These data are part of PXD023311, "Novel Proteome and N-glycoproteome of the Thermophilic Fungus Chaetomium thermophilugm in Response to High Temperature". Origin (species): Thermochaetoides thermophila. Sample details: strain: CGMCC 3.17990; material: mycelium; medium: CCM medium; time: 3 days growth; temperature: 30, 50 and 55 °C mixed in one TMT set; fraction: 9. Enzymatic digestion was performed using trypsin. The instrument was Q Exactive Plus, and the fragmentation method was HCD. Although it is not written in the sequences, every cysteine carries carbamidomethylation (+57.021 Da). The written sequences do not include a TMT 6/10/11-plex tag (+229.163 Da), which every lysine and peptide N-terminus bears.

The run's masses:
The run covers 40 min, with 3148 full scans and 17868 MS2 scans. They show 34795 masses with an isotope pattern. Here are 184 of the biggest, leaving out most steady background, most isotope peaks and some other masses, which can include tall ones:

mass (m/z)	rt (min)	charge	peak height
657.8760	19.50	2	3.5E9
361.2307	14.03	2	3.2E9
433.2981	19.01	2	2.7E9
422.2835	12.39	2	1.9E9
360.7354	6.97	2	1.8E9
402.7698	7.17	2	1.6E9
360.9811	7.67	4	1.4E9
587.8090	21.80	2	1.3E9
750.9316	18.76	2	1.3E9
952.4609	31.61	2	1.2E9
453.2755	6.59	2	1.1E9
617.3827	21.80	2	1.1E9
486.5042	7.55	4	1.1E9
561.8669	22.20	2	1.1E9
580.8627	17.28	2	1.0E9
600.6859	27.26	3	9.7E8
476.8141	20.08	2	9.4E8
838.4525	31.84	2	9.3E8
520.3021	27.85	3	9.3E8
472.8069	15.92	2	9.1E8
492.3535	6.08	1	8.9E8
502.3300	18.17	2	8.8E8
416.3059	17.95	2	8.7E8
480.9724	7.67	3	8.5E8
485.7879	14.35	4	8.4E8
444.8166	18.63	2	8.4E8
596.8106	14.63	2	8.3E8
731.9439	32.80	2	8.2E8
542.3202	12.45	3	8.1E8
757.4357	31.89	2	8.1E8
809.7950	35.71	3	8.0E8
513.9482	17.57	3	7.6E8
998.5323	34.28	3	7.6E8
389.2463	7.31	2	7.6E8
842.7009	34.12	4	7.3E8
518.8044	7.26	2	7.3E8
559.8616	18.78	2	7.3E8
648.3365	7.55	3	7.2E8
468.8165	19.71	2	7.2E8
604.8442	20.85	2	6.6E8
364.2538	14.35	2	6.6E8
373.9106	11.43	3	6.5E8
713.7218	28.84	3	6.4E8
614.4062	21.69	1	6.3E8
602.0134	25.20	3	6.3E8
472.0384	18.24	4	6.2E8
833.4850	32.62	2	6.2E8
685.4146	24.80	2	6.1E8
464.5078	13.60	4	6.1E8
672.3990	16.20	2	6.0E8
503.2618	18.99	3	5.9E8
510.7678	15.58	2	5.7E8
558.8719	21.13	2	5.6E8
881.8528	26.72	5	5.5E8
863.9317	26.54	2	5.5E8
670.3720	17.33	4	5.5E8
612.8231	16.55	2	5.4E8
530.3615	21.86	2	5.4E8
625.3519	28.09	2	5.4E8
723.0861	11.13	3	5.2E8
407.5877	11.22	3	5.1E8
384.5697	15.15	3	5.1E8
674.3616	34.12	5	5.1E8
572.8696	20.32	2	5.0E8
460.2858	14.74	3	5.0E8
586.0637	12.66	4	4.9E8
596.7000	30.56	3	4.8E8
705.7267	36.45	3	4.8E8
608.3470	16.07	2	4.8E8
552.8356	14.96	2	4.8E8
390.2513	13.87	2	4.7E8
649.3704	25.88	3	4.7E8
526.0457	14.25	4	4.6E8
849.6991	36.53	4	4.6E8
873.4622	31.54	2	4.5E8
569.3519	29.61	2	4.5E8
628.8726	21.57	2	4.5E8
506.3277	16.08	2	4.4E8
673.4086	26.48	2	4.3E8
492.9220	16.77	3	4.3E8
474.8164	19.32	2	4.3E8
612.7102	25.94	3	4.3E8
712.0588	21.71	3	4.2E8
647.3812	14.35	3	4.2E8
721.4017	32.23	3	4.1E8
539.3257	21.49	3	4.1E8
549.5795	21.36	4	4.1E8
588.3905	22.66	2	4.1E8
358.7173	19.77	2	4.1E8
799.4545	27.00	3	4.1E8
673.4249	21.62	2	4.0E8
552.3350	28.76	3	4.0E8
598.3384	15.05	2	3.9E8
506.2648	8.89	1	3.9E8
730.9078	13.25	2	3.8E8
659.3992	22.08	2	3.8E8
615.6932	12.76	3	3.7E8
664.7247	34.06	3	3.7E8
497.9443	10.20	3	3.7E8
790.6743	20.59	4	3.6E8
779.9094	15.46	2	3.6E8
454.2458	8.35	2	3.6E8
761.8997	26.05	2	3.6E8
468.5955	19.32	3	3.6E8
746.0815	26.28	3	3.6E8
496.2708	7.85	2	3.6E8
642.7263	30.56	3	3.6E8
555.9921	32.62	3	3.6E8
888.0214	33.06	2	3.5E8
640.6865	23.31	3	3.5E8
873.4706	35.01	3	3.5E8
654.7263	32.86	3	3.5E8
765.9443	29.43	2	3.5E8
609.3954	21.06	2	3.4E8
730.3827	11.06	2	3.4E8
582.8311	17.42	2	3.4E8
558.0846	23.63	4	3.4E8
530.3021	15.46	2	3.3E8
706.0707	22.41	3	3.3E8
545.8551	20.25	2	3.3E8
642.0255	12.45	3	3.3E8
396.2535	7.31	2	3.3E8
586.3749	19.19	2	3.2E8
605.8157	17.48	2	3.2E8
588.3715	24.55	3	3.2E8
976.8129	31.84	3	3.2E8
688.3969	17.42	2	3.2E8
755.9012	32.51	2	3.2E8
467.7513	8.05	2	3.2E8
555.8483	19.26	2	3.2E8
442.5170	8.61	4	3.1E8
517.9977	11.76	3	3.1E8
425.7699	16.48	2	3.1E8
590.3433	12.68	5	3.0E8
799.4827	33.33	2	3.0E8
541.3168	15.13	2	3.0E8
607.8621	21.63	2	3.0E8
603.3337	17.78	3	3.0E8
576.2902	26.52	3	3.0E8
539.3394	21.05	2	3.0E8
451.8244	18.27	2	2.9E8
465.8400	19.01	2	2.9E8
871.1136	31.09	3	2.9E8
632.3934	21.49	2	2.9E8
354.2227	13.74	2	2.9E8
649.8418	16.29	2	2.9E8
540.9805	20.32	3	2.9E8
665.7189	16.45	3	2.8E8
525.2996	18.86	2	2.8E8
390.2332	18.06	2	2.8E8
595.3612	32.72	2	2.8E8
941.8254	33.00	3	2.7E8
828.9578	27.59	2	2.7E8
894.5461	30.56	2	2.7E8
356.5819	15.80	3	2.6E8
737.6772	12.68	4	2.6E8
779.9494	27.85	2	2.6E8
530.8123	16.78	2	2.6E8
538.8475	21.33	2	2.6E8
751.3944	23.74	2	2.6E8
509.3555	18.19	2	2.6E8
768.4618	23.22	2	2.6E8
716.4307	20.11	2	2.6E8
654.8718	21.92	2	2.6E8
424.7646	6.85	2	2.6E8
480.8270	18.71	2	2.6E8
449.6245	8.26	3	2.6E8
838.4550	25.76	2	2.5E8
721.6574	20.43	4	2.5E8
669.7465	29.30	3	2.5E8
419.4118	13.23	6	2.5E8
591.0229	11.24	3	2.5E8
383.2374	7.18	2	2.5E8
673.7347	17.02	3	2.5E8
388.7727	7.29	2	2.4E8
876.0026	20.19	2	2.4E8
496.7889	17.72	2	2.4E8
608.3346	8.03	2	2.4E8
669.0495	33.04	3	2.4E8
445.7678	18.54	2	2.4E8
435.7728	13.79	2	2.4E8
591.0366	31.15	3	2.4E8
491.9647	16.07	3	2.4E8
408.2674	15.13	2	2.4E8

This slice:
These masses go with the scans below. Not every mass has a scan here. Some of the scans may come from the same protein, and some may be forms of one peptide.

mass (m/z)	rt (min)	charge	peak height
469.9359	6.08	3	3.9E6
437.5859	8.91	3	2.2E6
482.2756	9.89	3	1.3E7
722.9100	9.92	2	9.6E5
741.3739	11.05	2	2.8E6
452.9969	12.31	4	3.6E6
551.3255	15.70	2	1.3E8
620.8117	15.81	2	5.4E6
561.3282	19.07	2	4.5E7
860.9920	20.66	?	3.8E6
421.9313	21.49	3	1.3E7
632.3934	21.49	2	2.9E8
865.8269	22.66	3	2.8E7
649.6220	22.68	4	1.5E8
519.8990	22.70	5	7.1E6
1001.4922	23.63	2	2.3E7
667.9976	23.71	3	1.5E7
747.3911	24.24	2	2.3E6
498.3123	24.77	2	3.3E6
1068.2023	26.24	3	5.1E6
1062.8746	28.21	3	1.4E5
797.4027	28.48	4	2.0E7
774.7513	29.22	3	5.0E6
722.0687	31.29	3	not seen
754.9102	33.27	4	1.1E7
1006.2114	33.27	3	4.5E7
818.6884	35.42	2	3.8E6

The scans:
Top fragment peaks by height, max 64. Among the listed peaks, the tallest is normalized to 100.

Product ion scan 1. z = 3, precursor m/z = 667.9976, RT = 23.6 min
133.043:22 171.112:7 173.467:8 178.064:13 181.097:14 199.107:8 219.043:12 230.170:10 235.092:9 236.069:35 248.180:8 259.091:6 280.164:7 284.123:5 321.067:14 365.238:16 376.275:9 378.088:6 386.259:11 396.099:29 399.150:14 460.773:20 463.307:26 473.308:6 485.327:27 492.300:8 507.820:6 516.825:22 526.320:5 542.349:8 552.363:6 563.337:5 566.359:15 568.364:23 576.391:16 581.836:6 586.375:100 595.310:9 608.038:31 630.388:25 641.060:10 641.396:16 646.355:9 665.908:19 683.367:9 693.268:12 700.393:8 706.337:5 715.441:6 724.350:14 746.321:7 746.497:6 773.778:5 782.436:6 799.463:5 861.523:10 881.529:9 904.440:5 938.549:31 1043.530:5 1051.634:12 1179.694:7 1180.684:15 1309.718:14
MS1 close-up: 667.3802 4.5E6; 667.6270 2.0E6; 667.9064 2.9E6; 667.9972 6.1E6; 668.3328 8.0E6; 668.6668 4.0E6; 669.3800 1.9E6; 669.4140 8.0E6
Matched peaks:
| m/z | ion |
|---|---|
| 133.04 | imm(C(cam)) |
| 230.17 | whole tag |
| 236.07 | y2 |
| 378.09 | y3-H2O |
| 386.26 | b2 |
| 396.10 | y3 |
| 485.33 | b3 |
| 568.36 | b4-H2O |
| 586.38 | b4 |
| 595.31 | internal PPTGIE |
| 693.27 | y6 |
| 881.53 | b7 |
| 938.55 | b8 |
| 1051.63 | b9 |
| 1180.68 | b10 |
| 1309.72 | b11 |
Best candidate: GVVTPPTGIEEPTVCCG
Estimated confidence: 0.99

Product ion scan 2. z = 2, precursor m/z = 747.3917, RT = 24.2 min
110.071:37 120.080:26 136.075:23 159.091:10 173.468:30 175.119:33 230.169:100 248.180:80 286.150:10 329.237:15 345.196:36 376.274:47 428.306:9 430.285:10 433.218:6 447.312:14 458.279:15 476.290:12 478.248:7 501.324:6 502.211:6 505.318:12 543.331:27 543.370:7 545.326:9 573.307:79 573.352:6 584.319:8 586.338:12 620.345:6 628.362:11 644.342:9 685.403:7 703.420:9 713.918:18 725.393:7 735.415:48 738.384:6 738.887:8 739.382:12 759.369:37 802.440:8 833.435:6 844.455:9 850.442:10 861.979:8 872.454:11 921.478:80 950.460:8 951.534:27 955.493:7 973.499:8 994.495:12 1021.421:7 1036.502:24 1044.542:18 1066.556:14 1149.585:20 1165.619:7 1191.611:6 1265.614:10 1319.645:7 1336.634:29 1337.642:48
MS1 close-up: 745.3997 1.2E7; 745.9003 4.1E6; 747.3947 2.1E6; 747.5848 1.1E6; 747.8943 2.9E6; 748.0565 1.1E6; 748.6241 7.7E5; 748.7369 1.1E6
Matched peaks:
| m/z | ion |
|---|---|
| 120.08 | imm(F) |
| 175.12 | y1 |
| 230.17 | whole tag |
| 286.15 | y2-NH3 |
| 345.20 | b1 |
| 430.29 | a2 |
| 433.22 | y3-NH3 |
| 458.28 | b2 |
| 573.31 | b3 |
| 644.34 | b4 |
| 735.42 | y6 |
| 738.38 | p-H2O^2+ |
| 738.89 | p-H2O^2+ 13C |
| 739.38 | p-H2O^2+ 13C2 |
| 759.37 | b5 |
| 844.46 | a6 |
| 850.44 | y7 |
| 872.45 | b6 |
| 921.48 | y8 |
| 955.49 | b7-H2O |
| 973.50 | b7 |
| 1036.50 | y9 |
| 1044.54 | b8 |
| 1149.59 | y10 |
| 1191.61 | b9 |
Best candidate: DLN[+0.9840]ADLTAFQR
Estimated confidence: 0.99

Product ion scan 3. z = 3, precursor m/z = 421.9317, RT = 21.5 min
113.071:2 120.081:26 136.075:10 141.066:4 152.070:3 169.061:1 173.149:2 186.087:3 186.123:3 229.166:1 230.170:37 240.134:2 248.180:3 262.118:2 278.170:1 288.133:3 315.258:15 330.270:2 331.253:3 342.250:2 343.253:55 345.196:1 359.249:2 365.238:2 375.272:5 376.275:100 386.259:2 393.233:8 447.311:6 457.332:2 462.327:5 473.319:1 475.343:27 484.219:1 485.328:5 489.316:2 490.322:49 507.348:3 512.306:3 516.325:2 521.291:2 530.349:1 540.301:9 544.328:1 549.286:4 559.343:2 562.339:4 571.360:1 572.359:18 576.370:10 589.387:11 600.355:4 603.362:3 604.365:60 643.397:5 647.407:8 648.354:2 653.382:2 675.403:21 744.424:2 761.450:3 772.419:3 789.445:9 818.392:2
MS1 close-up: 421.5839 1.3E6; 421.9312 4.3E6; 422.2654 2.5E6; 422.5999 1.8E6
Matched peaks:
| m/z | ion |
|---|---|
| 120.08 | imm(F) |
| 186.09 | internal NA |
| 230.17 | whole tag |
| 262.12 | internal FN |
| 315.26 | a1 |
| 343.25 | b1 |
| 359.25 | y1-NH3 |
| 376.28 | y1 |
| 457.33 | y2-H2O |
| 462.33 | a2 |
| 475.34 | y2 |
| 490.32 | b2 |
| 572.36 | y3-NH3 |
| 576.37 | a3 |
| 589.39 | y3 |
| 604.37 | b3 |
| 643.40 | y4-NH3 |
| 647.41 | a4 |
| 675.40 | b4 |
| 761.45 | a5 |
| 772.42 | b5-NH3 |
| 789.45 | b5 |
Best candidate: IFNANVK
Estimated confidence: 0.99

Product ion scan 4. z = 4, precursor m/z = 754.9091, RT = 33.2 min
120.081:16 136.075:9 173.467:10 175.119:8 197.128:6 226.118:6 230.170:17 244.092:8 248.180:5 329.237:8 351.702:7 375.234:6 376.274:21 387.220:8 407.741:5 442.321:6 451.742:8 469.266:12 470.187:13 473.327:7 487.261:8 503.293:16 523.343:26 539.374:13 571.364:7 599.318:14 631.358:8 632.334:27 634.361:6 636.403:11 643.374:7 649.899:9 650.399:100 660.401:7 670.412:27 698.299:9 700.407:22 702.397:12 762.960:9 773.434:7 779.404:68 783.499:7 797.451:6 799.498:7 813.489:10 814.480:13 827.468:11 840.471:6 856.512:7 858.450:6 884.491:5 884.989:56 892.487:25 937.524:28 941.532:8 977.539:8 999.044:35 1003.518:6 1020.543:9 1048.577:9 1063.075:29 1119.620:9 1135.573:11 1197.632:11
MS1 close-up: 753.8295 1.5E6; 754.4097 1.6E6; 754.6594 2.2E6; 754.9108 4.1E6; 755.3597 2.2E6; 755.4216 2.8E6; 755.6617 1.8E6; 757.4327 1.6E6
Matched peaks:
| m/z | ion |
|---|---|
| 120.08 | imm(F) |
| 175.12 | y1 |
| 226.12 | internal PQ |
| 230.17 | whole tag |
| 244.09 | internal DQ |
| 329.24 | b1 |
| 375.23 | y3 |
| 442.32 | b2 |
| 470.19 | internal PQED |
| 503.29 | y4 |
| 571.36 | b3 |
| 632.33 | y5 |
| 650.40 | b7^2+ |
| 698.30 | internal PQEDID |
| 700.41 | b4 |
| 762.96 | b9^2+ |
| 779.40 | y6 |
| 813.49 | b5 |
| 827.47 | b10^2+ |
| 884.99 | b11^2+ |
| 892.49 | y7 |
| 941.53 | b12^2+ |
| 999.04 | b13^2+ |
| 1003.52 | y8-NH3 |
| 1020.54 | y8 |
| 1063.08 | b14^2+ |
| 1119.62 | b15^2+ |
| 1135.57 | y9 |
Best candidate: VIEEIEKPQEDIDQLFEQTVR
Estimated confidence: 0.99

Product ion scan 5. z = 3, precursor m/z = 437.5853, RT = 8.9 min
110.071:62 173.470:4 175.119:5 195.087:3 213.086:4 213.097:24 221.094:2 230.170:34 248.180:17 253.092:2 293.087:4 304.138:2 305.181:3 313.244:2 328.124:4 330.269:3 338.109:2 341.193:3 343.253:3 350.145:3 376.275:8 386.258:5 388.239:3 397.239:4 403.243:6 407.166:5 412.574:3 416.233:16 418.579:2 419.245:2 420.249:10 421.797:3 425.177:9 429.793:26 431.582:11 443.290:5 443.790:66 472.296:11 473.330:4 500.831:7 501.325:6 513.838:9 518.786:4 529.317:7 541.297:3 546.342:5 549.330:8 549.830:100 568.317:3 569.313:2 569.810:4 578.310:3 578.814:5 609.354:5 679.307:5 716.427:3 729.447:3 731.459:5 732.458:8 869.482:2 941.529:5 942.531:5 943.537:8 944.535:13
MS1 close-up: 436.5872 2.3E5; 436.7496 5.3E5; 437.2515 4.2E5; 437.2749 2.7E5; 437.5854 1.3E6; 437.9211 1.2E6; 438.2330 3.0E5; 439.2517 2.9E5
Matched peaks:
| m/z | ion |
|---|---|
| 110.07 | imm(H) |
| 195.09 | y2-H2O |
| 213.09 | internal PN[+0.9840] |
| 213.10 | y2 |
| 230.17 | whole tag |
| 253.09 | internal N[+0.9840]H |
| 328.12 | y3 |
| 350.15 | internal PN[+0.9840]H |
| 388.24 | a2 |
| 407.17 | y4-H2O |
| 416.23 | b2 |
| 425.18 | y4 |
| 431.58 | p-H2O^3+ |
| 443.79 | b4^2+ |
| 501.33 | a3 |
| 529.32 | b3 |
| 549.83 | b6^2+ |
| 609.35 | b7-H2O^2+ |
Best candidate: GEIKPN[+0.9840]HG
Estimated confidence: 0.98

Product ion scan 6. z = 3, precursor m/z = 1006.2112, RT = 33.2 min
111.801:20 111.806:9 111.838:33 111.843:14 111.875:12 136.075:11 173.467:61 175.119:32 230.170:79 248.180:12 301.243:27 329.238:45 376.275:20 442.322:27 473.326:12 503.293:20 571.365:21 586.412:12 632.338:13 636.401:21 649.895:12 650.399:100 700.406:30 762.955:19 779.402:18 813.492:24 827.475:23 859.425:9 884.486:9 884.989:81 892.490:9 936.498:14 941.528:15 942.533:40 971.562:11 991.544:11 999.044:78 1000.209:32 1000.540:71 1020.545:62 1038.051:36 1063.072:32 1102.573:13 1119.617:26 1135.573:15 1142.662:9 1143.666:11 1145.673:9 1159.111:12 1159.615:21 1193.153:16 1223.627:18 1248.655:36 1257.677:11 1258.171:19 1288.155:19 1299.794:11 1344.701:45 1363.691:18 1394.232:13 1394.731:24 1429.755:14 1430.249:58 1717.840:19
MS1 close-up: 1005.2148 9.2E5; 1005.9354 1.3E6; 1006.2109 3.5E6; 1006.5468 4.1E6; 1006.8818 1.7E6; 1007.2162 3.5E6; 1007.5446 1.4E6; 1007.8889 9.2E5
Same neutral mass as scan 4, at another charge and at about the same time. Shared peaks include that scan's b15^2+, y1, y4, y5, y6, y7, y8 and y9.
Matched peaks:
| m/z | ion |
|---|---|
| 175.12 | y1 |
| 230.17 | whole tag |
| 301.24 | a1 |
| 329.24 | b1 |
| 442.32 | b2 |
| 503.29 | y4 |
| 571.37 | b3 |
| 632.34 | y5 |
| 650.40 | b7^2+ |
| 700.41 | b4 |
| 762.96 | b9^2+ |
| 779.40 | y6 |
| 813.49 | b5 |
| 827.48 | b10^2+ |
| 859.43 | y14^2+ |
| 884.99 | b11^2+ |
| 892.49 | y7 |
| 941.53 | b12^2+ |
| 942.53 | b6 |
| 999.04 | b13^2+ |
| 1000.21 | p-H2O^3+ |
| 1000.54 | p-NH3^3+ |
| 1020.55 | y8 |
| 1038.05 | y15^2+ |
| 1063.07 | b14^2+ |
| 1102.57 | y16^2+ |
| 1119.62 | b15^2+ |
| 1135.57 | y9 |
| 1159.11 | y17^2+ |
| 1159.62 | y17^2+ 13C |
| 1193.15 | b16^2+ |
| 1223.63 | y18^2+ |
| 1248.66 | y10 |
| 1257.68 | b17^2+ |
| 1258.17 | b17^2+ 13C |
| 1288.16 | y19^2+ |
| 1299.79 | b7 |
| 1344.70 | y20^2+ |
| 1363.69 | y11 |
| 1717.84 | y14 |
Best candidate: VIEEIEKPQEDIDQLFEQTVR
Estimated confidence: 0.99

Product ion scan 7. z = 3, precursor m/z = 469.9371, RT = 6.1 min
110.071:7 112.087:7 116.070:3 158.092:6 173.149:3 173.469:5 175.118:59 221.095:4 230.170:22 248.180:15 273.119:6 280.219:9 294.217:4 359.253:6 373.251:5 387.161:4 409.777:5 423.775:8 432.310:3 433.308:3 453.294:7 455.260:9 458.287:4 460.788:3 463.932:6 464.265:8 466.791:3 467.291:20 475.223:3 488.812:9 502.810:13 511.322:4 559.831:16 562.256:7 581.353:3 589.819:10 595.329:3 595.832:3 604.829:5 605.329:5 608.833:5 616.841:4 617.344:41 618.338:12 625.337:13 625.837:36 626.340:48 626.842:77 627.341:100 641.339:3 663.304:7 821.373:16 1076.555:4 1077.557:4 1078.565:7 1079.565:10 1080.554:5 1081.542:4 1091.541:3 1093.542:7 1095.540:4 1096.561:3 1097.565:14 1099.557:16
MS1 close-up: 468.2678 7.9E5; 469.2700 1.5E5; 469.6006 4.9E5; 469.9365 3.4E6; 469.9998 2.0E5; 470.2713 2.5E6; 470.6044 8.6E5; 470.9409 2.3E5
Matched peaks:
| m/z | ion |
|---|---|
| 112.09 | imm(R-NH3) |
| 158.09 | y1-NH3 |
| 175.12 | y1 |
| 230.17 | whole tag |
| 273.12 | y2-NH3 |
| 294.22 | b1^2+ |
| 373.25 | b3^2+ |
| 387.16 | y3-NH3 |
| 423.78 | b4^2+ |
| 458.29 | b5-H2O^2+ |
| 463.93 | p-H2O^3+ |
| 464.27 | p-NH3^3+ |
| 467.29 | b5^2+ |
| 475.22 | y4 |
| 502.81 | b6^2+ |
| 559.83 | b7^2+ |
| 562.26 | y5 |
| 608.83 | b8-NH3^2+ |
| 617.34 | b8^2+ |
| 663.30 | y6 |
| 821.37 | y8 |
Best candidate: KGTTSANDR
Estimated confidence: 0.99

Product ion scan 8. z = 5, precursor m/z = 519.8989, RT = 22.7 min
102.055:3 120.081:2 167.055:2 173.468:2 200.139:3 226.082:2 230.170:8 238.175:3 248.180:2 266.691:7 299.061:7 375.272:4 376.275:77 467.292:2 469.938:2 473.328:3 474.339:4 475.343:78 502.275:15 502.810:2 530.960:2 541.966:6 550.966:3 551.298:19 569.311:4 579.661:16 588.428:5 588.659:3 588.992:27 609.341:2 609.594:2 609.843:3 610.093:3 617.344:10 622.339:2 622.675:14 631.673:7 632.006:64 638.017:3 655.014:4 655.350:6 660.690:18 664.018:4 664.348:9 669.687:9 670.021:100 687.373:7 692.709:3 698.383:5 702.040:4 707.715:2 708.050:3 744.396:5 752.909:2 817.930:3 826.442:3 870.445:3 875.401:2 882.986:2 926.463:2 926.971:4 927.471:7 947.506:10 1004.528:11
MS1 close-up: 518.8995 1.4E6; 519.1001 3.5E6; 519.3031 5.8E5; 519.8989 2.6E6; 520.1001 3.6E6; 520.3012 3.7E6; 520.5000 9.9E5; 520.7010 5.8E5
Compared with scan 7, the neutral mass is about 1187.67 Da heavier. Recurring here: that scan's b5^2+, b6^2+ and b8^2+.
Matched peaks:
| m/z | ion |
|---|---|
| 102.06 | imm(E) |
| 120.08 | imm(F) |
| 230.17 | whole tag |
| 238.18 | y2^2+ |
| 376.28 | y1 |
| 467.29 | b5^2+ |
| 475.34 | y2 |
| 502.28 | b10^3+ |
| 502.81 | b6^2+ |
| 551.30 | b11^3+ |
| 588.43 | y3 |
| 588.99 | b12^3+ |
| 617.34 | b8^2+ |
| 632.01 | b13^3+ |
| 670.02 | b14^3+ |
| 707.72 | b15^3+ |
| 708.05 | b15^3+ 13C |
| 744.40 | b10-NH3^2+ |
| 752.91 | b10^2+ |
| 817.93 | b11-NH3^2+ |
| 826.44 | b11^2+ |
| 882.99 | b12^2+ |
| 947.51 | b13^2+ |
| 1004.53 | b14^2+ |
Best candidate: KGTTSANDRDFLENIVK
Estimated confidence: 0.99

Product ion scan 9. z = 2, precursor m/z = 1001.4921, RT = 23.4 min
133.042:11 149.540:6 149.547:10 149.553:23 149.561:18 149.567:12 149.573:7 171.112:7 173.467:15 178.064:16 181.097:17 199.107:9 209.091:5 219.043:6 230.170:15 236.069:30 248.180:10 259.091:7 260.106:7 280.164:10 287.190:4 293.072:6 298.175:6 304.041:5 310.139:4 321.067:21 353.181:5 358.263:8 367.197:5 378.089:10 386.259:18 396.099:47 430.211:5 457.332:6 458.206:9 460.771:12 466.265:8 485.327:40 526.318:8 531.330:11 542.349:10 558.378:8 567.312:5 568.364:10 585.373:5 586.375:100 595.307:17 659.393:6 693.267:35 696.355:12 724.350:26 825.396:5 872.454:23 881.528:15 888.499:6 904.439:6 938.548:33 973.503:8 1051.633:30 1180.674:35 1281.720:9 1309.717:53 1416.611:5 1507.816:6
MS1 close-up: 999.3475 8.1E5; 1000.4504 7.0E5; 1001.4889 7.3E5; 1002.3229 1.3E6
Same neutral mass as scan 1, at another charge and at about the same time. Shared peaks include scan 1's b7, b8, b9, b10, b11, y2, y3 and y6.
Matched peaks:
| m/z | ion |
|---|---|
| 133.04 | imm(C(cam)) |
| 171.11 | internal GI |
| 181.10 | internal TP-H2O |
| 199.11 | internal TP |
| 230.17 | whole tag |
| 236.07 | y2 |
| 259.09 | internal EE |
| 260.11 | internal VC |
| 280.16 | internal VTP-H2O |
| 287.19 | b1 |
| 293.07 | internal CC-CO |
| 298.18 | internal VTP |
| 321.07 | internal CC |
| 353.18 | internal PPTG |
| 358.26 | a2 |
| 378.09 | y3-H2O |
| 386.26 | b2 |
| 396.10 | y3 |
| 457.33 | a3 |
| 458.21 | internal PTVC |
| 466.27 | internal PPTGI |
| 485.33 | b3 |
| 558.38 | a4 |
| 568.36 | b4-H2O |
| 586.38 | b4 |
| 595.31 | internal PPTGIE |
| 693.27 | y6 |
| 881.53 | b7 |
| 938.55 | b8 |
| 1051.63 | b9 |
| 1180.67 | b10 |
| 1281.72 | a11 |
| 1309.72 | b11 |
| 1416.61 | y13 |
| 1507.82 | b13 |
Best candidate: GVVTPPTGIEEPTVCCG
Estimated confidence: 0.99

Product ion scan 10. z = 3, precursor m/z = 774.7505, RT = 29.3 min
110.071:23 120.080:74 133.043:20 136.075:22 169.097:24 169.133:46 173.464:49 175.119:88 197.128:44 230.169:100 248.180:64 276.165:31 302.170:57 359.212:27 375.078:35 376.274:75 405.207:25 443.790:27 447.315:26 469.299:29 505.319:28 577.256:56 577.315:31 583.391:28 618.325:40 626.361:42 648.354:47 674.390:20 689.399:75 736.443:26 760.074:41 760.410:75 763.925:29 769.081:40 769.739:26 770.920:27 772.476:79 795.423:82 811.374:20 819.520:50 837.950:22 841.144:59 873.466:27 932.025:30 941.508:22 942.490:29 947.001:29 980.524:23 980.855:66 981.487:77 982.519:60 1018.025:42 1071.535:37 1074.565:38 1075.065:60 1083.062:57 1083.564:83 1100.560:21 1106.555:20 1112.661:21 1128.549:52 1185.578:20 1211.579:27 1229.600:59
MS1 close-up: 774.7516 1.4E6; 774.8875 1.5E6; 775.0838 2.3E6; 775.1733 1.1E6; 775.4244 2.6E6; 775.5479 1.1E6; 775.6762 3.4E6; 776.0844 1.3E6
Matched peaks:
| m/z | ion |
|---|---|
| 120.08 | imm(F) |
| 175.12 | y1 |
| 230.17 | whole tag |
| 359.21 | b1 |
| 469.30 | y8^2+ |
| 577.32 | b3 |
| 583.39 | y5 |
| 626.36 | y11^2+ |
| 648.35 | b4 |
| 769.08 | p-NH3^3+ |
| 795.42 | b5 |
| 819.52 | y7-NH3 |
| 837.95 | y14^2+ |
| 873.47 | y15^2+ |
| 942.49 | b6 |
| 947.00 | y16^2+ |
| 982.52 | y17^2+ |
| 1018.03 | b16^2+ |
| 1071.54 | b7 |
| 1074.57 | b17^2+ |
| 1075.07 | b17^2+ 13C |
Best candidate: EAFAFFEANETPRPVVIR
Estimated confidence: 0.99

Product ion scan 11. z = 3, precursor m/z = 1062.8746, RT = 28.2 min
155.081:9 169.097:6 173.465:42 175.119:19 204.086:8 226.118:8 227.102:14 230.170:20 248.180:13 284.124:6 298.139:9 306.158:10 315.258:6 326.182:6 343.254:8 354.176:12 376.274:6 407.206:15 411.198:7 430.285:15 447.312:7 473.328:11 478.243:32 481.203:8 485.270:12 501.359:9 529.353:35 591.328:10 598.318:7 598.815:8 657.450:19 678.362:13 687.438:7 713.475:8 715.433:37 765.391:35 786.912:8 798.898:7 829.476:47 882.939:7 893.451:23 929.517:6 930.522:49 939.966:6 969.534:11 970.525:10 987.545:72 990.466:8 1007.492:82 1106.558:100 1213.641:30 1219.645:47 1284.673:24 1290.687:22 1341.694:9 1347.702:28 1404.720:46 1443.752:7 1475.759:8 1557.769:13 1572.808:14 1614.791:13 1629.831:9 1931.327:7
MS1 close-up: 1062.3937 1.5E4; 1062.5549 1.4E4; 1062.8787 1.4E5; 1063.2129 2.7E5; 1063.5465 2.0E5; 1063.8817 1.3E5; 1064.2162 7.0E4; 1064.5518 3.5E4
Matched peaks:
| m/z | ion |
|---|---|
| 155.08 | internal GP |
| 169.10 | internal PA |
| 175.12 | y1 |
| 226.12 | internal GPA |
| 227.10 | internal PE |
| 230.17 | whole tag |
| 284.12 | internal GPE |
| 298.14 | internal PEA |
| 306.16 | y2 |
| 315.26 | a1 |
| 343.25 | b1 |
| 354.18 | internal PAGGA |
| 407.21 | y3 |
| 430.29 | b2 |
| 478.24 | y4 |
| 501.36 | a3 |
| 529.35 | b3 |
| 591.33 | y5 |
| 678.36 | y6 |
| 687.44 | a4 |
| 715.43 | b4 |
| 765.39 | y7 |
| 786.91 | y16^2+ |
| 829.48 | b5 |
| 893.45 | y8 |
| 930.52 | b6 |
| 969.53 | b7-H2O |
| 970.53 | b7-NH3 |
| 987.55 | b7 |
| 990.47 | y9-NH3 |
| 1007.49 | y9 |
| 1106.56 | y10 |
| 1213.64 | b9 |
| 1219.65 | y11 |
| 1284.67 | b10 |
| 1290.69 | y12 |
| 1341.69 | b11 |
| 1347.70 | y13 |
| 1404.72 | y14 |
| 1475.76 | y15 |
| 1557.77 | b13 |
| 1572.81 | y16 |
| 1614.79 | b14 |
| 1629.83 | y17 |
Best candidate: ISVWNTGPEAGTDGPAGGAIVNQSSIATMR
Estimated confidence: 0.99

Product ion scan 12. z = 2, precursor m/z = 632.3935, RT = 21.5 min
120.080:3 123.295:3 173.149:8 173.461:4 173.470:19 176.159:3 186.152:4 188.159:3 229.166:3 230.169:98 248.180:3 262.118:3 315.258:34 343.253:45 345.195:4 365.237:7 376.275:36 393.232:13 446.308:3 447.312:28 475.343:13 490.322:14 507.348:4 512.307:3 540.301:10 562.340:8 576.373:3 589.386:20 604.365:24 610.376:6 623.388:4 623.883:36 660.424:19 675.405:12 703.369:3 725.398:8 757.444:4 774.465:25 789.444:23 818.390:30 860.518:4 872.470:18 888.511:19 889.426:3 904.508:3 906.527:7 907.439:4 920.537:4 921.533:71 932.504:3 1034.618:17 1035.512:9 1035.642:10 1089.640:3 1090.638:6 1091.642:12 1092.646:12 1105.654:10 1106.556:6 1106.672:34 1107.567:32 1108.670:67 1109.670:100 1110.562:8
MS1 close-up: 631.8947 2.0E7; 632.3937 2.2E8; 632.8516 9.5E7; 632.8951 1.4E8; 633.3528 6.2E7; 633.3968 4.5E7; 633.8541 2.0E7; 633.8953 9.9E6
The same neutral mass as scan 3, in a different charge state and at about the same time. The peaks in common include that scan's b1, b2, b3, b4, b5, y1, y2 and y3.
Matched peaks:
| m/z | ion |
|---|---|
| 120.08 | imm(F) |
| 230.17 | whole tag |
| 315.26 | a1 |
| 343.25 | b1 |
| 376.28 | y1 |
| 475.34 | y2 |
| 490.32 | b2 |
| 576.37 | a3 |
| 589.39 | y3 |
| 604.37 | b3 |
| 623.39 | p-H2O^2+ |
| 623.88 | p-NH3^2+ |
| 660.42 | y4 |
| 675.41 | b4 |
| 757.44 | y5-NH3 |
| 774.47 | y5 |
| 789.44 | b5 |
| 860.52 | a6 |
| 888.51 | b6 |
| 904.51 | y6-NH3 |
| 921.53 | y6 |
Best candidate: IFNANVK
Estimated confidence: 0.99

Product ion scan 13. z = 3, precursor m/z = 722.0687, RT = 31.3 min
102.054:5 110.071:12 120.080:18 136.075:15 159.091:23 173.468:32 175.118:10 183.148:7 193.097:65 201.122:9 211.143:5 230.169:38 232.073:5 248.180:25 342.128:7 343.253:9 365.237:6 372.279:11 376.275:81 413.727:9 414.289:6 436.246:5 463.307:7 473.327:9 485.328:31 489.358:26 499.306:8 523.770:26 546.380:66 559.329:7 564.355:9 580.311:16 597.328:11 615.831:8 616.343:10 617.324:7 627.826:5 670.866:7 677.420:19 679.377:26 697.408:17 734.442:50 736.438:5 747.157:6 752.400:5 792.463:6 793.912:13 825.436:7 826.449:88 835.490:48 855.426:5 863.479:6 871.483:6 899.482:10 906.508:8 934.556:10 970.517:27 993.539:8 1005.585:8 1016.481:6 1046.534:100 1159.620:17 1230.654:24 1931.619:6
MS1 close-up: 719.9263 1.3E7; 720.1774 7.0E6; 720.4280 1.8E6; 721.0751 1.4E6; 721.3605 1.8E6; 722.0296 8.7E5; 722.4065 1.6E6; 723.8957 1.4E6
Matched peaks: no assignments
Best candidate: no reliable match

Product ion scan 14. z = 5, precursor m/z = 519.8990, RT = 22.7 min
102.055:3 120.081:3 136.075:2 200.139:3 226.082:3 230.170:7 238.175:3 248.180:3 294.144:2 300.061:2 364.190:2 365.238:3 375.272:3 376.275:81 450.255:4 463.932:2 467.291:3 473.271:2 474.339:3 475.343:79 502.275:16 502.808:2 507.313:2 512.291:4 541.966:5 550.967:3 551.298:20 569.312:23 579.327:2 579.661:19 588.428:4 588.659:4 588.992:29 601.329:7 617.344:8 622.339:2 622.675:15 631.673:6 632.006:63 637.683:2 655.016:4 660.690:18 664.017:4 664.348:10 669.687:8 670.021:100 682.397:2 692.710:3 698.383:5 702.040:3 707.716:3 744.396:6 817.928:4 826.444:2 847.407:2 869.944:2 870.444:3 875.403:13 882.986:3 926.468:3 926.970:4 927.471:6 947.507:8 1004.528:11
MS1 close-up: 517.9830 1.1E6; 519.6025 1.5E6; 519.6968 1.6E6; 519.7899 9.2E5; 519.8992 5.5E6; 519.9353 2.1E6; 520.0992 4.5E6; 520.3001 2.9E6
The same precursor as scan 8 and at about the same time. The peaks in common include scan 8's b13^3+, b14^2+, b14^3+, b15^3+, y1, y2, y2^2+ and y3.
Matched peaks:
| m/z | ion |
|---|---|
| 102.06 | imm(E) |
| 120.08 | imm(F) |
| 230.17 | whole tag |
| 238.18 | y2^2+ |
| 376.28 | y1 |
| 463.93 | b9^3+ |
| 467.29 | b5^2+ |
| 475.34 | y2 |
| 502.28 | b10^3+ |
| 502.81 | b6^2+ |
| 551.30 | b11^3+ |
| 588.43 | y3 |
| 588.99 | b12^3+ |
| 617.34 | b8^2+ |
| 632.01 | b13^3+ |
| 670.02 | b14^3+ |
| 707.72 | b15^3+ |
| 744.40 | b10-NH3^2+ |
| 817.93 | b11-NH3^2+ |
| 826.44 | b11^2+ |
| 882.99 | b12^2+ |
| 947.51 | b13^2+ |
| 1004.53 | b14^2+ |
Best candidate: KGTTSANDRDFLENIVK
Estimated confidence: 0.99

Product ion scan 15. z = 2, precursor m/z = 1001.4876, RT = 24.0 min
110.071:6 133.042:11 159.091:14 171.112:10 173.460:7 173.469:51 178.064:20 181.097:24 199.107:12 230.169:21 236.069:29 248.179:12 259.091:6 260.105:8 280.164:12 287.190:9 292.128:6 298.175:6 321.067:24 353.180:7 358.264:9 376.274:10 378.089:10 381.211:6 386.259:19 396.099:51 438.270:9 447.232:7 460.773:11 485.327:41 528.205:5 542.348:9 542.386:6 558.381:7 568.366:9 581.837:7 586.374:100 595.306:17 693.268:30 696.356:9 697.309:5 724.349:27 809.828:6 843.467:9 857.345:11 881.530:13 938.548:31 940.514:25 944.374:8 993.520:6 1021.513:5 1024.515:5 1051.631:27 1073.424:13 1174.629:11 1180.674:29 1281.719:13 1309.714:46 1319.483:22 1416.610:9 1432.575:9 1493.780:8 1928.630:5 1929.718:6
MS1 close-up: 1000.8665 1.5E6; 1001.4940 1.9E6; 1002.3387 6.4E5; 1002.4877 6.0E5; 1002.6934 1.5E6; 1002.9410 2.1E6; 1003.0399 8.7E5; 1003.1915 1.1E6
Same precursor as scan 9. Shared peaks include scan 9's b8, b9, b10, b11, y2, y3, y6 and y13.
Matched peaks:
| m/z | ion |
|---|---|
| 133.04 | imm(C(cam)) |
| 171.11 | internal GI |
| 181.10 | internal TP-H2O |
| 199.11 | internal TP |
| 230.17 | whole tag |
| 236.07 | y2 |
| 259.09 | internal EE |
| 260.11 | internal VC |
| 280.16 | internal VTP-H2O |
| 287.19 | b1 |
| 298.18 | internal VTP |
| 321.07 | internal CC |
| 353.18 | internal PPTG |
| 358.26 | a2 |
| 378.09 | y3-H2O |
| 386.26 | b2 |
| 396.10 | y3 |
| 485.33 | b3 |
| 558.38 | a4 |
| 568.37 | b4-H2O |
| 586.37 | b4 |
| 595.31 | internal PPTGIE |
| 693.27 | y6 |
| 881.53 | b7 |
| 938.55 | b8 |
| 1051.63 | b9 |
| 1180.67 | b10 |
| 1281.72 | a11 |
| 1309.71 | b11 |
| 1416.61 | y13 |
Best candidate: GVVTPPTGIEEPTVCCG
Estimated confidence: 0.90

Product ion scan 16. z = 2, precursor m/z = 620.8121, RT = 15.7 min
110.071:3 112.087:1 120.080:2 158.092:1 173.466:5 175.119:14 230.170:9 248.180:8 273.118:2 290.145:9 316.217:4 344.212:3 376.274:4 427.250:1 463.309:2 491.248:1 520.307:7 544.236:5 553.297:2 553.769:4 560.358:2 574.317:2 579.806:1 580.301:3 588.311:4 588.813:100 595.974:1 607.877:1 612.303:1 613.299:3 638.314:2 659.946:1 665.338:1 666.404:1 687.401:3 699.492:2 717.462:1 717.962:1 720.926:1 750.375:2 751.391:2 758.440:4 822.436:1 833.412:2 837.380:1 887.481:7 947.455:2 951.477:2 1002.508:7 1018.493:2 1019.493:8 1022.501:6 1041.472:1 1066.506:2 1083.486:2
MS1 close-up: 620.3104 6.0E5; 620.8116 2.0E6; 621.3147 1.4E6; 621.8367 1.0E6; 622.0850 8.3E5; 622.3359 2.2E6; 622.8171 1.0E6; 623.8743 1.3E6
Matched peaks:
| m/z | ion |
|---|---|
| 112.09 | imm(R-NH3) |
| 120.08 | imm(F) |
| 158.09 | y1-NH3 |
| 175.12 | y1 |
| 230.17 | whole tag |
| 273.12 | y2-NH3 |
| 290.15 | y2 |
| 316.22 | a1 |
| 344.21 | b1 |
| 427.25 | b2-CH4SO |
| 491.25 | b2 |
| 574.32 | b3-CH4SO |
| 588.81 | p-CH4SO^2+ |
| 612.30 | p-NH3^2+ |
| 638.31 | b3 |
| 687.40 | b4-CH4SO |
| 750.38 | y6 |
| 758.44 | b5-CH4SO |
| 822.44 | b5 |
| 833.41 | y7-CH4SO |
| 887.48 | b6-CH4SO |
| 951.48 | b6 |
| 1002.51 | b7-CH4SO |
| 1066.51 | b7 |
Best candidate: NM[+15.9949]FLAEDR
Estimated confidence: 0.99

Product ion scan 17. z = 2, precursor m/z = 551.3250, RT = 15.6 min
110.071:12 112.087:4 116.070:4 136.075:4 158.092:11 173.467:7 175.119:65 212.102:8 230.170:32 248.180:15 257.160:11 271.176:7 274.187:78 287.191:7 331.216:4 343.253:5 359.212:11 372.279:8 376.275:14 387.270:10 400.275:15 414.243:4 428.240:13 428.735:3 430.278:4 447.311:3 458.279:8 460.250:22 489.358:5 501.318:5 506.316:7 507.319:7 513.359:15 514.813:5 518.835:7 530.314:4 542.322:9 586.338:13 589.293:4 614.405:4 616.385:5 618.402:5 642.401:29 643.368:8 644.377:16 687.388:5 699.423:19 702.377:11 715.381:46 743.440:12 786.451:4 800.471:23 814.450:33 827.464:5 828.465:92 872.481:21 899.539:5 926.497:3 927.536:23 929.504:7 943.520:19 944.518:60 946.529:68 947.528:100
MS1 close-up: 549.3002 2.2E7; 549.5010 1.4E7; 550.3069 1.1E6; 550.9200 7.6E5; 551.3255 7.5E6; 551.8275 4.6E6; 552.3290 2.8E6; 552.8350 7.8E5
Matched peaks:
| m/z | ion |
|---|---|
| 112.09 | imm(R-NH3) |
| 158.09 | y1-NH3 |
| 175.12 | y1 |
| 230.17 | whole tag |
| 257.16 | y2-NH3 |
| 274.19 | y2 |
| 287.19 | b1 |
| 372.28 | a2 |
| 400.28 | b2 |
| 460.25 | y4 |
| 513.36 | b3 |
| 542.32 | p-H2O^2+ |
| 589.29 | y5 |
| 614.41 | a4 |
| 642.40 | b4 |
| 699.42 | b5 |
| 702.38 | y6 |
| 800.47 | a6 |
| 828.47 | b6 |
| 899.54 | a7 |
| 927.54 | b7 |
Best candidate: GIIEGEVR
Estimated confidence: 0.99

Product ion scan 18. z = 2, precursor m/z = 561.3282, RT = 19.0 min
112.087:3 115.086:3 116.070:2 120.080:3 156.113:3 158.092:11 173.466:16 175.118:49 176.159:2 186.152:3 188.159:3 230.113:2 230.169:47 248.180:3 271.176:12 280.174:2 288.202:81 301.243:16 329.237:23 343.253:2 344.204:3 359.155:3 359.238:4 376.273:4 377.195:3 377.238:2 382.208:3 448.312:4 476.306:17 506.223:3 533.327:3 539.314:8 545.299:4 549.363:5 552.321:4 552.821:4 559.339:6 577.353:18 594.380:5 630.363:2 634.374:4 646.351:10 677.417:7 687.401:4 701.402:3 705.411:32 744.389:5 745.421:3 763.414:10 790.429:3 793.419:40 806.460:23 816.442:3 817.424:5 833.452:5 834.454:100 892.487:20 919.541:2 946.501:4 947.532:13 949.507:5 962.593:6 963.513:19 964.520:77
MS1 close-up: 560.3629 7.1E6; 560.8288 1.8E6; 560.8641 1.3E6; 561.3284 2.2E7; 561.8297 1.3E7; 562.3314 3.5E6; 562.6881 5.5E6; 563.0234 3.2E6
Matched peaks:
| m/z | ion |
|---|---|
| 112.09 | imm(R-NH3) |
| 120.08 | imm(F) |
| 158.09 | y1-NH3 |
| 175.12 | y1 |
| 230.11 | internal TQ |
| 230.17 | whole tag |
| 271.18 | y2-NH3 |
| 288.20 | y2 |
| 301.24 | a1 |
| 329.24 | b1 |
| 359.16 | internal TQE |
| 448.31 | a2 |
| 476.31 | b2 |
| 506.22 | internal FTQE |
| 545.30 | y4 |
| 549.36 | a3 |
| 552.32 | p-H2O^2+ |
| 552.82 | p-H2O^2+ 13C |
| 559.34 | b3-H2O |
| 577.35 | b3 |
| 646.35 | y5 |
| 677.42 | a4 |
| 687.40 | b4-H2O |
| 705.41 | b4 |
| 793.42 | y6 |
| 806.46 | a5 |
| 816.44 | b5-H2O |
| 817.42 | b5-NH3 |
| 834.45 | b5 |
| 919.54 | a6 |
| 947.53 | b6 |
Best candidate: VFTQEIR
Estimated confidence: 0.99

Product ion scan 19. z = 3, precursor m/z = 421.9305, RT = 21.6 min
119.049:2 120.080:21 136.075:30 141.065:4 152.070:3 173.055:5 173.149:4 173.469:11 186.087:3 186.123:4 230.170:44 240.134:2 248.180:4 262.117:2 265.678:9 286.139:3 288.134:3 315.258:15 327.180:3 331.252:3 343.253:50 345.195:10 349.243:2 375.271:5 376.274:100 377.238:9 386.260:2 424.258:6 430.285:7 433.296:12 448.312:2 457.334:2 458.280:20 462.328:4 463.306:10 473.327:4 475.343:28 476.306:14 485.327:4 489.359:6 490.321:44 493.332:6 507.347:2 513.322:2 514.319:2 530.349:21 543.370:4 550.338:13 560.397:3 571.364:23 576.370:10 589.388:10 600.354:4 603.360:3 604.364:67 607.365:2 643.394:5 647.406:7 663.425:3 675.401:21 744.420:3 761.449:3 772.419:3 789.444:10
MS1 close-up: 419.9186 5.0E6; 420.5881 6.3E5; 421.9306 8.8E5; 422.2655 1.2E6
Same neutral mass as scan 12, at another charge and at about the same time. Shared peaks include that scan's b1, b2, b3, b4, b5, y1, y2 and y3.
Matched peaks:
| m/z | ion |
|---|---|
| 120.08 | imm(F) |
| 186.09 | internal NA |
| 230.17 | whole tag |
| 262.12 | internal FN |
| 315.26 | a1 |
| 343.25 | b1 |
| 376.27 | y1 |
| 457.33 | y2-H2O |
| 462.33 | a2 |
| 475.34 | y2 |
| 490.32 | b2 |
| 576.37 | a3 |
| 589.39 | y3 |
| 604.36 | b3 |
| 643.39 | y4-NH3 |
| 647.41 | a4 |
| 675.40 | b4 |
| 761.45 | a5 |
| 772.42 | b5-NH3 |
| 789.44 | b5 |
Best candidate: IFNANVK
Estimated confidence: 0.99

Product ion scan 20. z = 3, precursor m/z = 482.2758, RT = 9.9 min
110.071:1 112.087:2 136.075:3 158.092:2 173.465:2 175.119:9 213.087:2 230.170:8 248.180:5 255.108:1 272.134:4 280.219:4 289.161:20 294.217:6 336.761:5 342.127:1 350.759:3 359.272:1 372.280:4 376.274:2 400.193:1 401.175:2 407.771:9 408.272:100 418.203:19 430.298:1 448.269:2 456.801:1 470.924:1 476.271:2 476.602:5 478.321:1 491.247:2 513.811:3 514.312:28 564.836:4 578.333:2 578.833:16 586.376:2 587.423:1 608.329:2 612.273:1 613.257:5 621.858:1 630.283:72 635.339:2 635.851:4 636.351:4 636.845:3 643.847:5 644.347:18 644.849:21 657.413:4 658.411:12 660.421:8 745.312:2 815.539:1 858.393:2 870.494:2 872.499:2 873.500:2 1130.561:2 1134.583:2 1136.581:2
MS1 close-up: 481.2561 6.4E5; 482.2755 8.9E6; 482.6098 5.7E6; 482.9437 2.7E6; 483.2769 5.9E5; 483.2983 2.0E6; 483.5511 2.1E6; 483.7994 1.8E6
Matched peaks:
| m/z | ion |
|---|---|
| 112.09 | imm(R-NH3) |
| 158.09 | y1-NH3 |
| 175.12 | y1 |
| 213.09 | internal DP |
| 230.17 | whole tag |
| 272.13 | y2-NH3 |
| 289.16 | y2 |
| 294.22 | b1^2+ |
| 342.13 | internal PDE |
| 350.76 | b2^2+ |
| 400.19 | y3-H2O |
| 401.18 | y3-NH3 |
| 408.27 | b3^2+ |
| 418.20 | y3 |
| 456.80 | b4^2+ |
| 476.27 | p-H2O^3+ |
| 476.60 | p-NH3^3+ |
| 514.31 | b5^2+ |
| 578.83 | b6^2+ |
| 587.42 | b1 |
| 612.27 | y5-H2O |
| 613.26 | y5-NH3 |
| 630.28 | y5 |
| 635.85 | b7^2+ |
| 636.35 | b7^2+ 13C |
| 745.31 | y6 |
| 815.54 | b3 |
| 858.39 | y7 |
Best candidate: KIDPDENR
Estimated confidence: 0.99

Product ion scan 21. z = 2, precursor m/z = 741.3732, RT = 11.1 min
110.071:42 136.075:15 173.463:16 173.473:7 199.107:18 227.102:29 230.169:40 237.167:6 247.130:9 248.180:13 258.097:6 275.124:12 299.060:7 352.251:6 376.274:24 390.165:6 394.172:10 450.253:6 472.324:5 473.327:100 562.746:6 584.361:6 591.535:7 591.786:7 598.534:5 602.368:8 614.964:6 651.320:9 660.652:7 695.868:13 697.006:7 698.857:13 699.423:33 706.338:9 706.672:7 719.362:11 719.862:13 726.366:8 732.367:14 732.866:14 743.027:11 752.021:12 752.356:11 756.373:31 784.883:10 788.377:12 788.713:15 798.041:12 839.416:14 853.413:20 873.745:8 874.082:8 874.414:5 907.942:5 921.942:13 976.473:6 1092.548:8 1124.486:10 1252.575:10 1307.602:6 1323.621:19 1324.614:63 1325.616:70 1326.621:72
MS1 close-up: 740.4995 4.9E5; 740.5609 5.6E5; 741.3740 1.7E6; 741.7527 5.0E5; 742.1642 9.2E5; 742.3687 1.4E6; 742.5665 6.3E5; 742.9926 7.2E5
Matched peaks: no assignments
Best candidate: unidentified

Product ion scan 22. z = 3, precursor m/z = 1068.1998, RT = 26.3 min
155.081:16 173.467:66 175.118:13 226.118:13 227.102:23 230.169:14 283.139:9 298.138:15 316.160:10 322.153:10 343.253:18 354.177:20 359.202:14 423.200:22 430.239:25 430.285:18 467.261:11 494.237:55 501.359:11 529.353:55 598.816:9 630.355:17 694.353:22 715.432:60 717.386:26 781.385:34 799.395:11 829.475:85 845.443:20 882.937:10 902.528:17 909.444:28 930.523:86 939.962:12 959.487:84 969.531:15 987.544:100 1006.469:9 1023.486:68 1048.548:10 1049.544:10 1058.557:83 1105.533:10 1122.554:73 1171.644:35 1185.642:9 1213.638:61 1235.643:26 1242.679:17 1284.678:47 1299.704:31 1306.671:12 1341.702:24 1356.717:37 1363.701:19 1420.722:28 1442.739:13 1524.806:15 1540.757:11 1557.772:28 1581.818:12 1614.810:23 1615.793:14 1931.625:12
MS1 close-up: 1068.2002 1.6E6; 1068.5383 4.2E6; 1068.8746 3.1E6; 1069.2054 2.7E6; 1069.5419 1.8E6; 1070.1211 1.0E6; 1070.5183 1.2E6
Relative to scan 11, this peptide measures about 15.98 Da heavier. The peaks in common include that scan's b5, b6, b7, b9, b10, b11, b13 and y1. Shifted by that mass: that scan's y6 to 694.35, y7 to 781.39, y8 to 909.44, y9 to 1023.49, y10 to 1122.55.
Matched peaks:
| m/z | ion |
|---|---|
| 155.08 | internal GP |
| 175.12 | y1 |
| 226.12 | internal GPA |
| 227.10 | internal PE |
| 230.17 | whole tag |
| 283.14 | internal GPAG |
| 298.14 | internal PEA |
| 322.15 | y2 |
| 343.25 | b1 |
| 354.18 | internal PAGGA |
| 359.20 | y3-CH4SO |
| 423.20 | y3 |
| 430.24 | y4-CH4SO |
| 430.29 | b2 |
| 467.26 | internal PAGGAI |
| 494.24 | y4 |
| 501.36 | a3 |
| 529.35 | b3 |
| 630.36 | y6-CH4SO |
| 694.35 | y6 |
| 715.43 | b4 |
| 717.39 | y7-CH4SO |
| 781.39 | y7 |
| 829.48 | b5 |
| 845.44 | y8-CH4SO |
| 902.53 | a6 |
| 909.44 | y8 |
| 930.52 | b6 |
| 959.49 | y9-CH4SO |
| 969.53 | b7-H2O |
| 987.54 | b7 |
| 1023.49 | y9 |
| 1058.56 | y10-CH4SO |
| 1105.53 | y10-NH3 |
| 1122.55 | y10 |
| 1171.64 | y11-CH4SO |
| 1185.64 | a9 |
| 1213.64 | b9 |
| 1235.64 | y11 |
| 1242.68 | y12-CH4SO |
| 1284.68 | b10 |
| 1299.70 | y13-CH4SO |
| 1306.67 | y12 |
| 1341.70 | b11 |
| 1356.72 | y14-CH4SO |
| 1363.70 | y13 |
| 1420.72 | y14 |
| 1442.74 | b12 |
| 1524.81 | y16-CH4SO |
| 1540.76 | b13-NH3 |
| 1557.77 | b13 |
Best candidate: ISVWNTGPEAGTDGPAGGAIVNQSSIATM[+15.9949]R
Estimated confidence: 0.99

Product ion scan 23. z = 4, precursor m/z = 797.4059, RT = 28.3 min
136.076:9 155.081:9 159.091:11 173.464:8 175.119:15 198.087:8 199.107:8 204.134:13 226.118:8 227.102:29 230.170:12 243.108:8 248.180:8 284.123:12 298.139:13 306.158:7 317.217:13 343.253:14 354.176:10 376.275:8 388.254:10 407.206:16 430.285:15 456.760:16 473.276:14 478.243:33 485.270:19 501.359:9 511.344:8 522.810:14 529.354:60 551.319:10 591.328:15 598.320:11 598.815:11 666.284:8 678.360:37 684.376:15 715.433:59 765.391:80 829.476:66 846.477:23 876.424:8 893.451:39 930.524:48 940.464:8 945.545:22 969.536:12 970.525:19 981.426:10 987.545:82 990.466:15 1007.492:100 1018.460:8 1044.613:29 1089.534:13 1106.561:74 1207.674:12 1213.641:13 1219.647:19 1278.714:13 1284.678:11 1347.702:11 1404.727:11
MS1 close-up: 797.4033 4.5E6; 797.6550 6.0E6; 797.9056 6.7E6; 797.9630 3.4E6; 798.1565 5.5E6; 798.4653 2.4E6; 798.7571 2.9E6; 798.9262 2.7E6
Same neutral mass as scan 11, in a different charge state and at about the same time. The peaks in common include that scan's y6, y7, y8, y9, y10, y11, y13 and y14.
Matched peaks:
| m/z | ion |
|---|---|
| 155.08 | internal GP |
| 159.09 | imm(W) |
| 175.12 | y1 |
| 199.11 | internal PE-CO |
| 226.12 | internal GPA |
| 227.10 | internal PE |
| 230.17 | whole tag |
| 243.11 | internal NQ |
| 284.12 | internal GPE |
| 298.14 | internal PEA |
| 306.16 | y2 |
| 343.25 | b1 |
| 354.18 | internal PAGGA |
| 407.21 | y3 |
| 430.29 | b2 |
| 478.24 | y4 |
| 501.36 | a3 |
| 511.34 | b3-H2O |
| 529.35 | b3 |
| 591.33 | y5 |
| 678.36 | y6 |
| 715.43 | b4 |
| 765.39 | y7 |
| 829.48 | b5 |
| 876.42 | y8-NH3 |
| 893.45 | y8 |
| 930.52 | b6 |
| 969.54 | b7-H2O |
| 970.53 | b7-NH3 |
| 987.55 | b7 |
| 990.47 | y9-NH3 |
| 1007.49 | y9 |
| 1089.53 | y10-NH3 |
| 1106.56 | y10 |
| 1213.64 | b9 |
| 1219.65 | y11 |
| 1284.68 | b10 |
| 1347.70 | y13 |
| 1404.73 | y14 |
Best candidate: ISVWNTGPEAGTDGPAGGAIVNQSSIATMR
Estimated confidence: 0.99

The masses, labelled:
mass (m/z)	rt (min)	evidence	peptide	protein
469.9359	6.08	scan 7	KGTTSANDR	Band 7 domain-containing protein (G0S372)
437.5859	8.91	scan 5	GEIKPN[+0.9840]HG	Band 7 domain-containing protein (G0S372)
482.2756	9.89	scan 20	KIDPDENR	V-type proton ATPase subunit a (G0RYH7)
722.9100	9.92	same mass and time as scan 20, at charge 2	KIDPDENR	V-type proton ATPase subunit a (G0RYH7)
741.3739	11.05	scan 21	unassigned	-
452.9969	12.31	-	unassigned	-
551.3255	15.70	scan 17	GIIEGEVR	Band 7 domain-containing protein (G0S372)
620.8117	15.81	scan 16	NM[+15.9949]FLAEDR	Chitin synthase (G0SDG1)
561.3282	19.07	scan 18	VFTQEIR	V-type proton ATPase subunit a (G0RYH7)
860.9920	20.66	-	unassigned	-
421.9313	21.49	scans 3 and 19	IFNANVK	Band 7 domain-containing protein (G0S372)
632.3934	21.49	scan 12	IFNANVK	Band 7 domain-containing protein (G0S372)
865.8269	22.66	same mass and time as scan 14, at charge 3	KGTTSANDRDFLENIVK	Band 7 domain-containing protein (G0S372)
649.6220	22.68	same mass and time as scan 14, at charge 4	KGTTSANDRDFLENIVK	Band 7 domain-containing protein (G0S372)
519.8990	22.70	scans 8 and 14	KGTTSANDRDFLENIVK	Band 7 domain-containing protein (G0S372)
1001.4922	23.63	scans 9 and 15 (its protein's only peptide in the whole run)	GVVTPPTGIEEPTVCCG	Copper transport protein (G0RZR0) (rests on one peptide)
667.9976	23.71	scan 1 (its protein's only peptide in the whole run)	GVVTPPTGIEEPTVCCG	Copper transport protein (G0RZR0) (rests on one peptide)
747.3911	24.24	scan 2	DLN[+0.9840]ADLTAFQR	V-type proton ATPase subunit a (G0RYH7)
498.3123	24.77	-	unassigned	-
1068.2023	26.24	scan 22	ISVWNTGPEAGTDGPAGGAIVNQSSIATM[+15.9949]R	Band 7 domain-containing protein (G0S372)
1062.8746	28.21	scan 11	ISVWNTGPEAGTDGPAGGAIVNQSSIATMR	Band 7 domain-containing protein (G0S372)
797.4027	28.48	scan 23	ISVWNTGPEAGTDGPAGGAIVNQSSIATMR	Band 7 domain-containing protein (G0S372)
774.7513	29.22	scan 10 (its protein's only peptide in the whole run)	EAFAFFEANETPRPVVIR	Nucleolar protein 2 (G0SHQ0) (rests on one peptide)
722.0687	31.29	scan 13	unassigned	-
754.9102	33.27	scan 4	VIEEIEKPQEDIDQLFEQTVR	Chitin synthase (G0SDG1)
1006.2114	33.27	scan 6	VIEEIEKPQEDIDQLFEQTVR	Chitin synthase (G0SDG1)
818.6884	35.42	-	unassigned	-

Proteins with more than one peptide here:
- Scans 2, 18 and 20: 3 peptides of V-type proton ATPase subunit a (CTHT_0006730, G0RYH7, Chaetomium thermophilum). These scans cover residues 43-60 and 85-92 of its 878 residues.
- Scans 3, 5, 7, 8, 11, 12, 14, 17, 19, 22 and 23: 6 peptides of Band 7 domain-containing protein (CTHT_0019930, G0S372, Chaetomium thermophilum). These scans cover residues 126-150, 187-193, 507-536 and 575-582 of its 582 residues.
- Scans 4, 6 and 16: 2 peptides of Chitin synthase (CTHT_0051660, G0SDG1, Chaetomium thermophilum). These scans cover residues 479-486 and 785-805 of its 904 residues.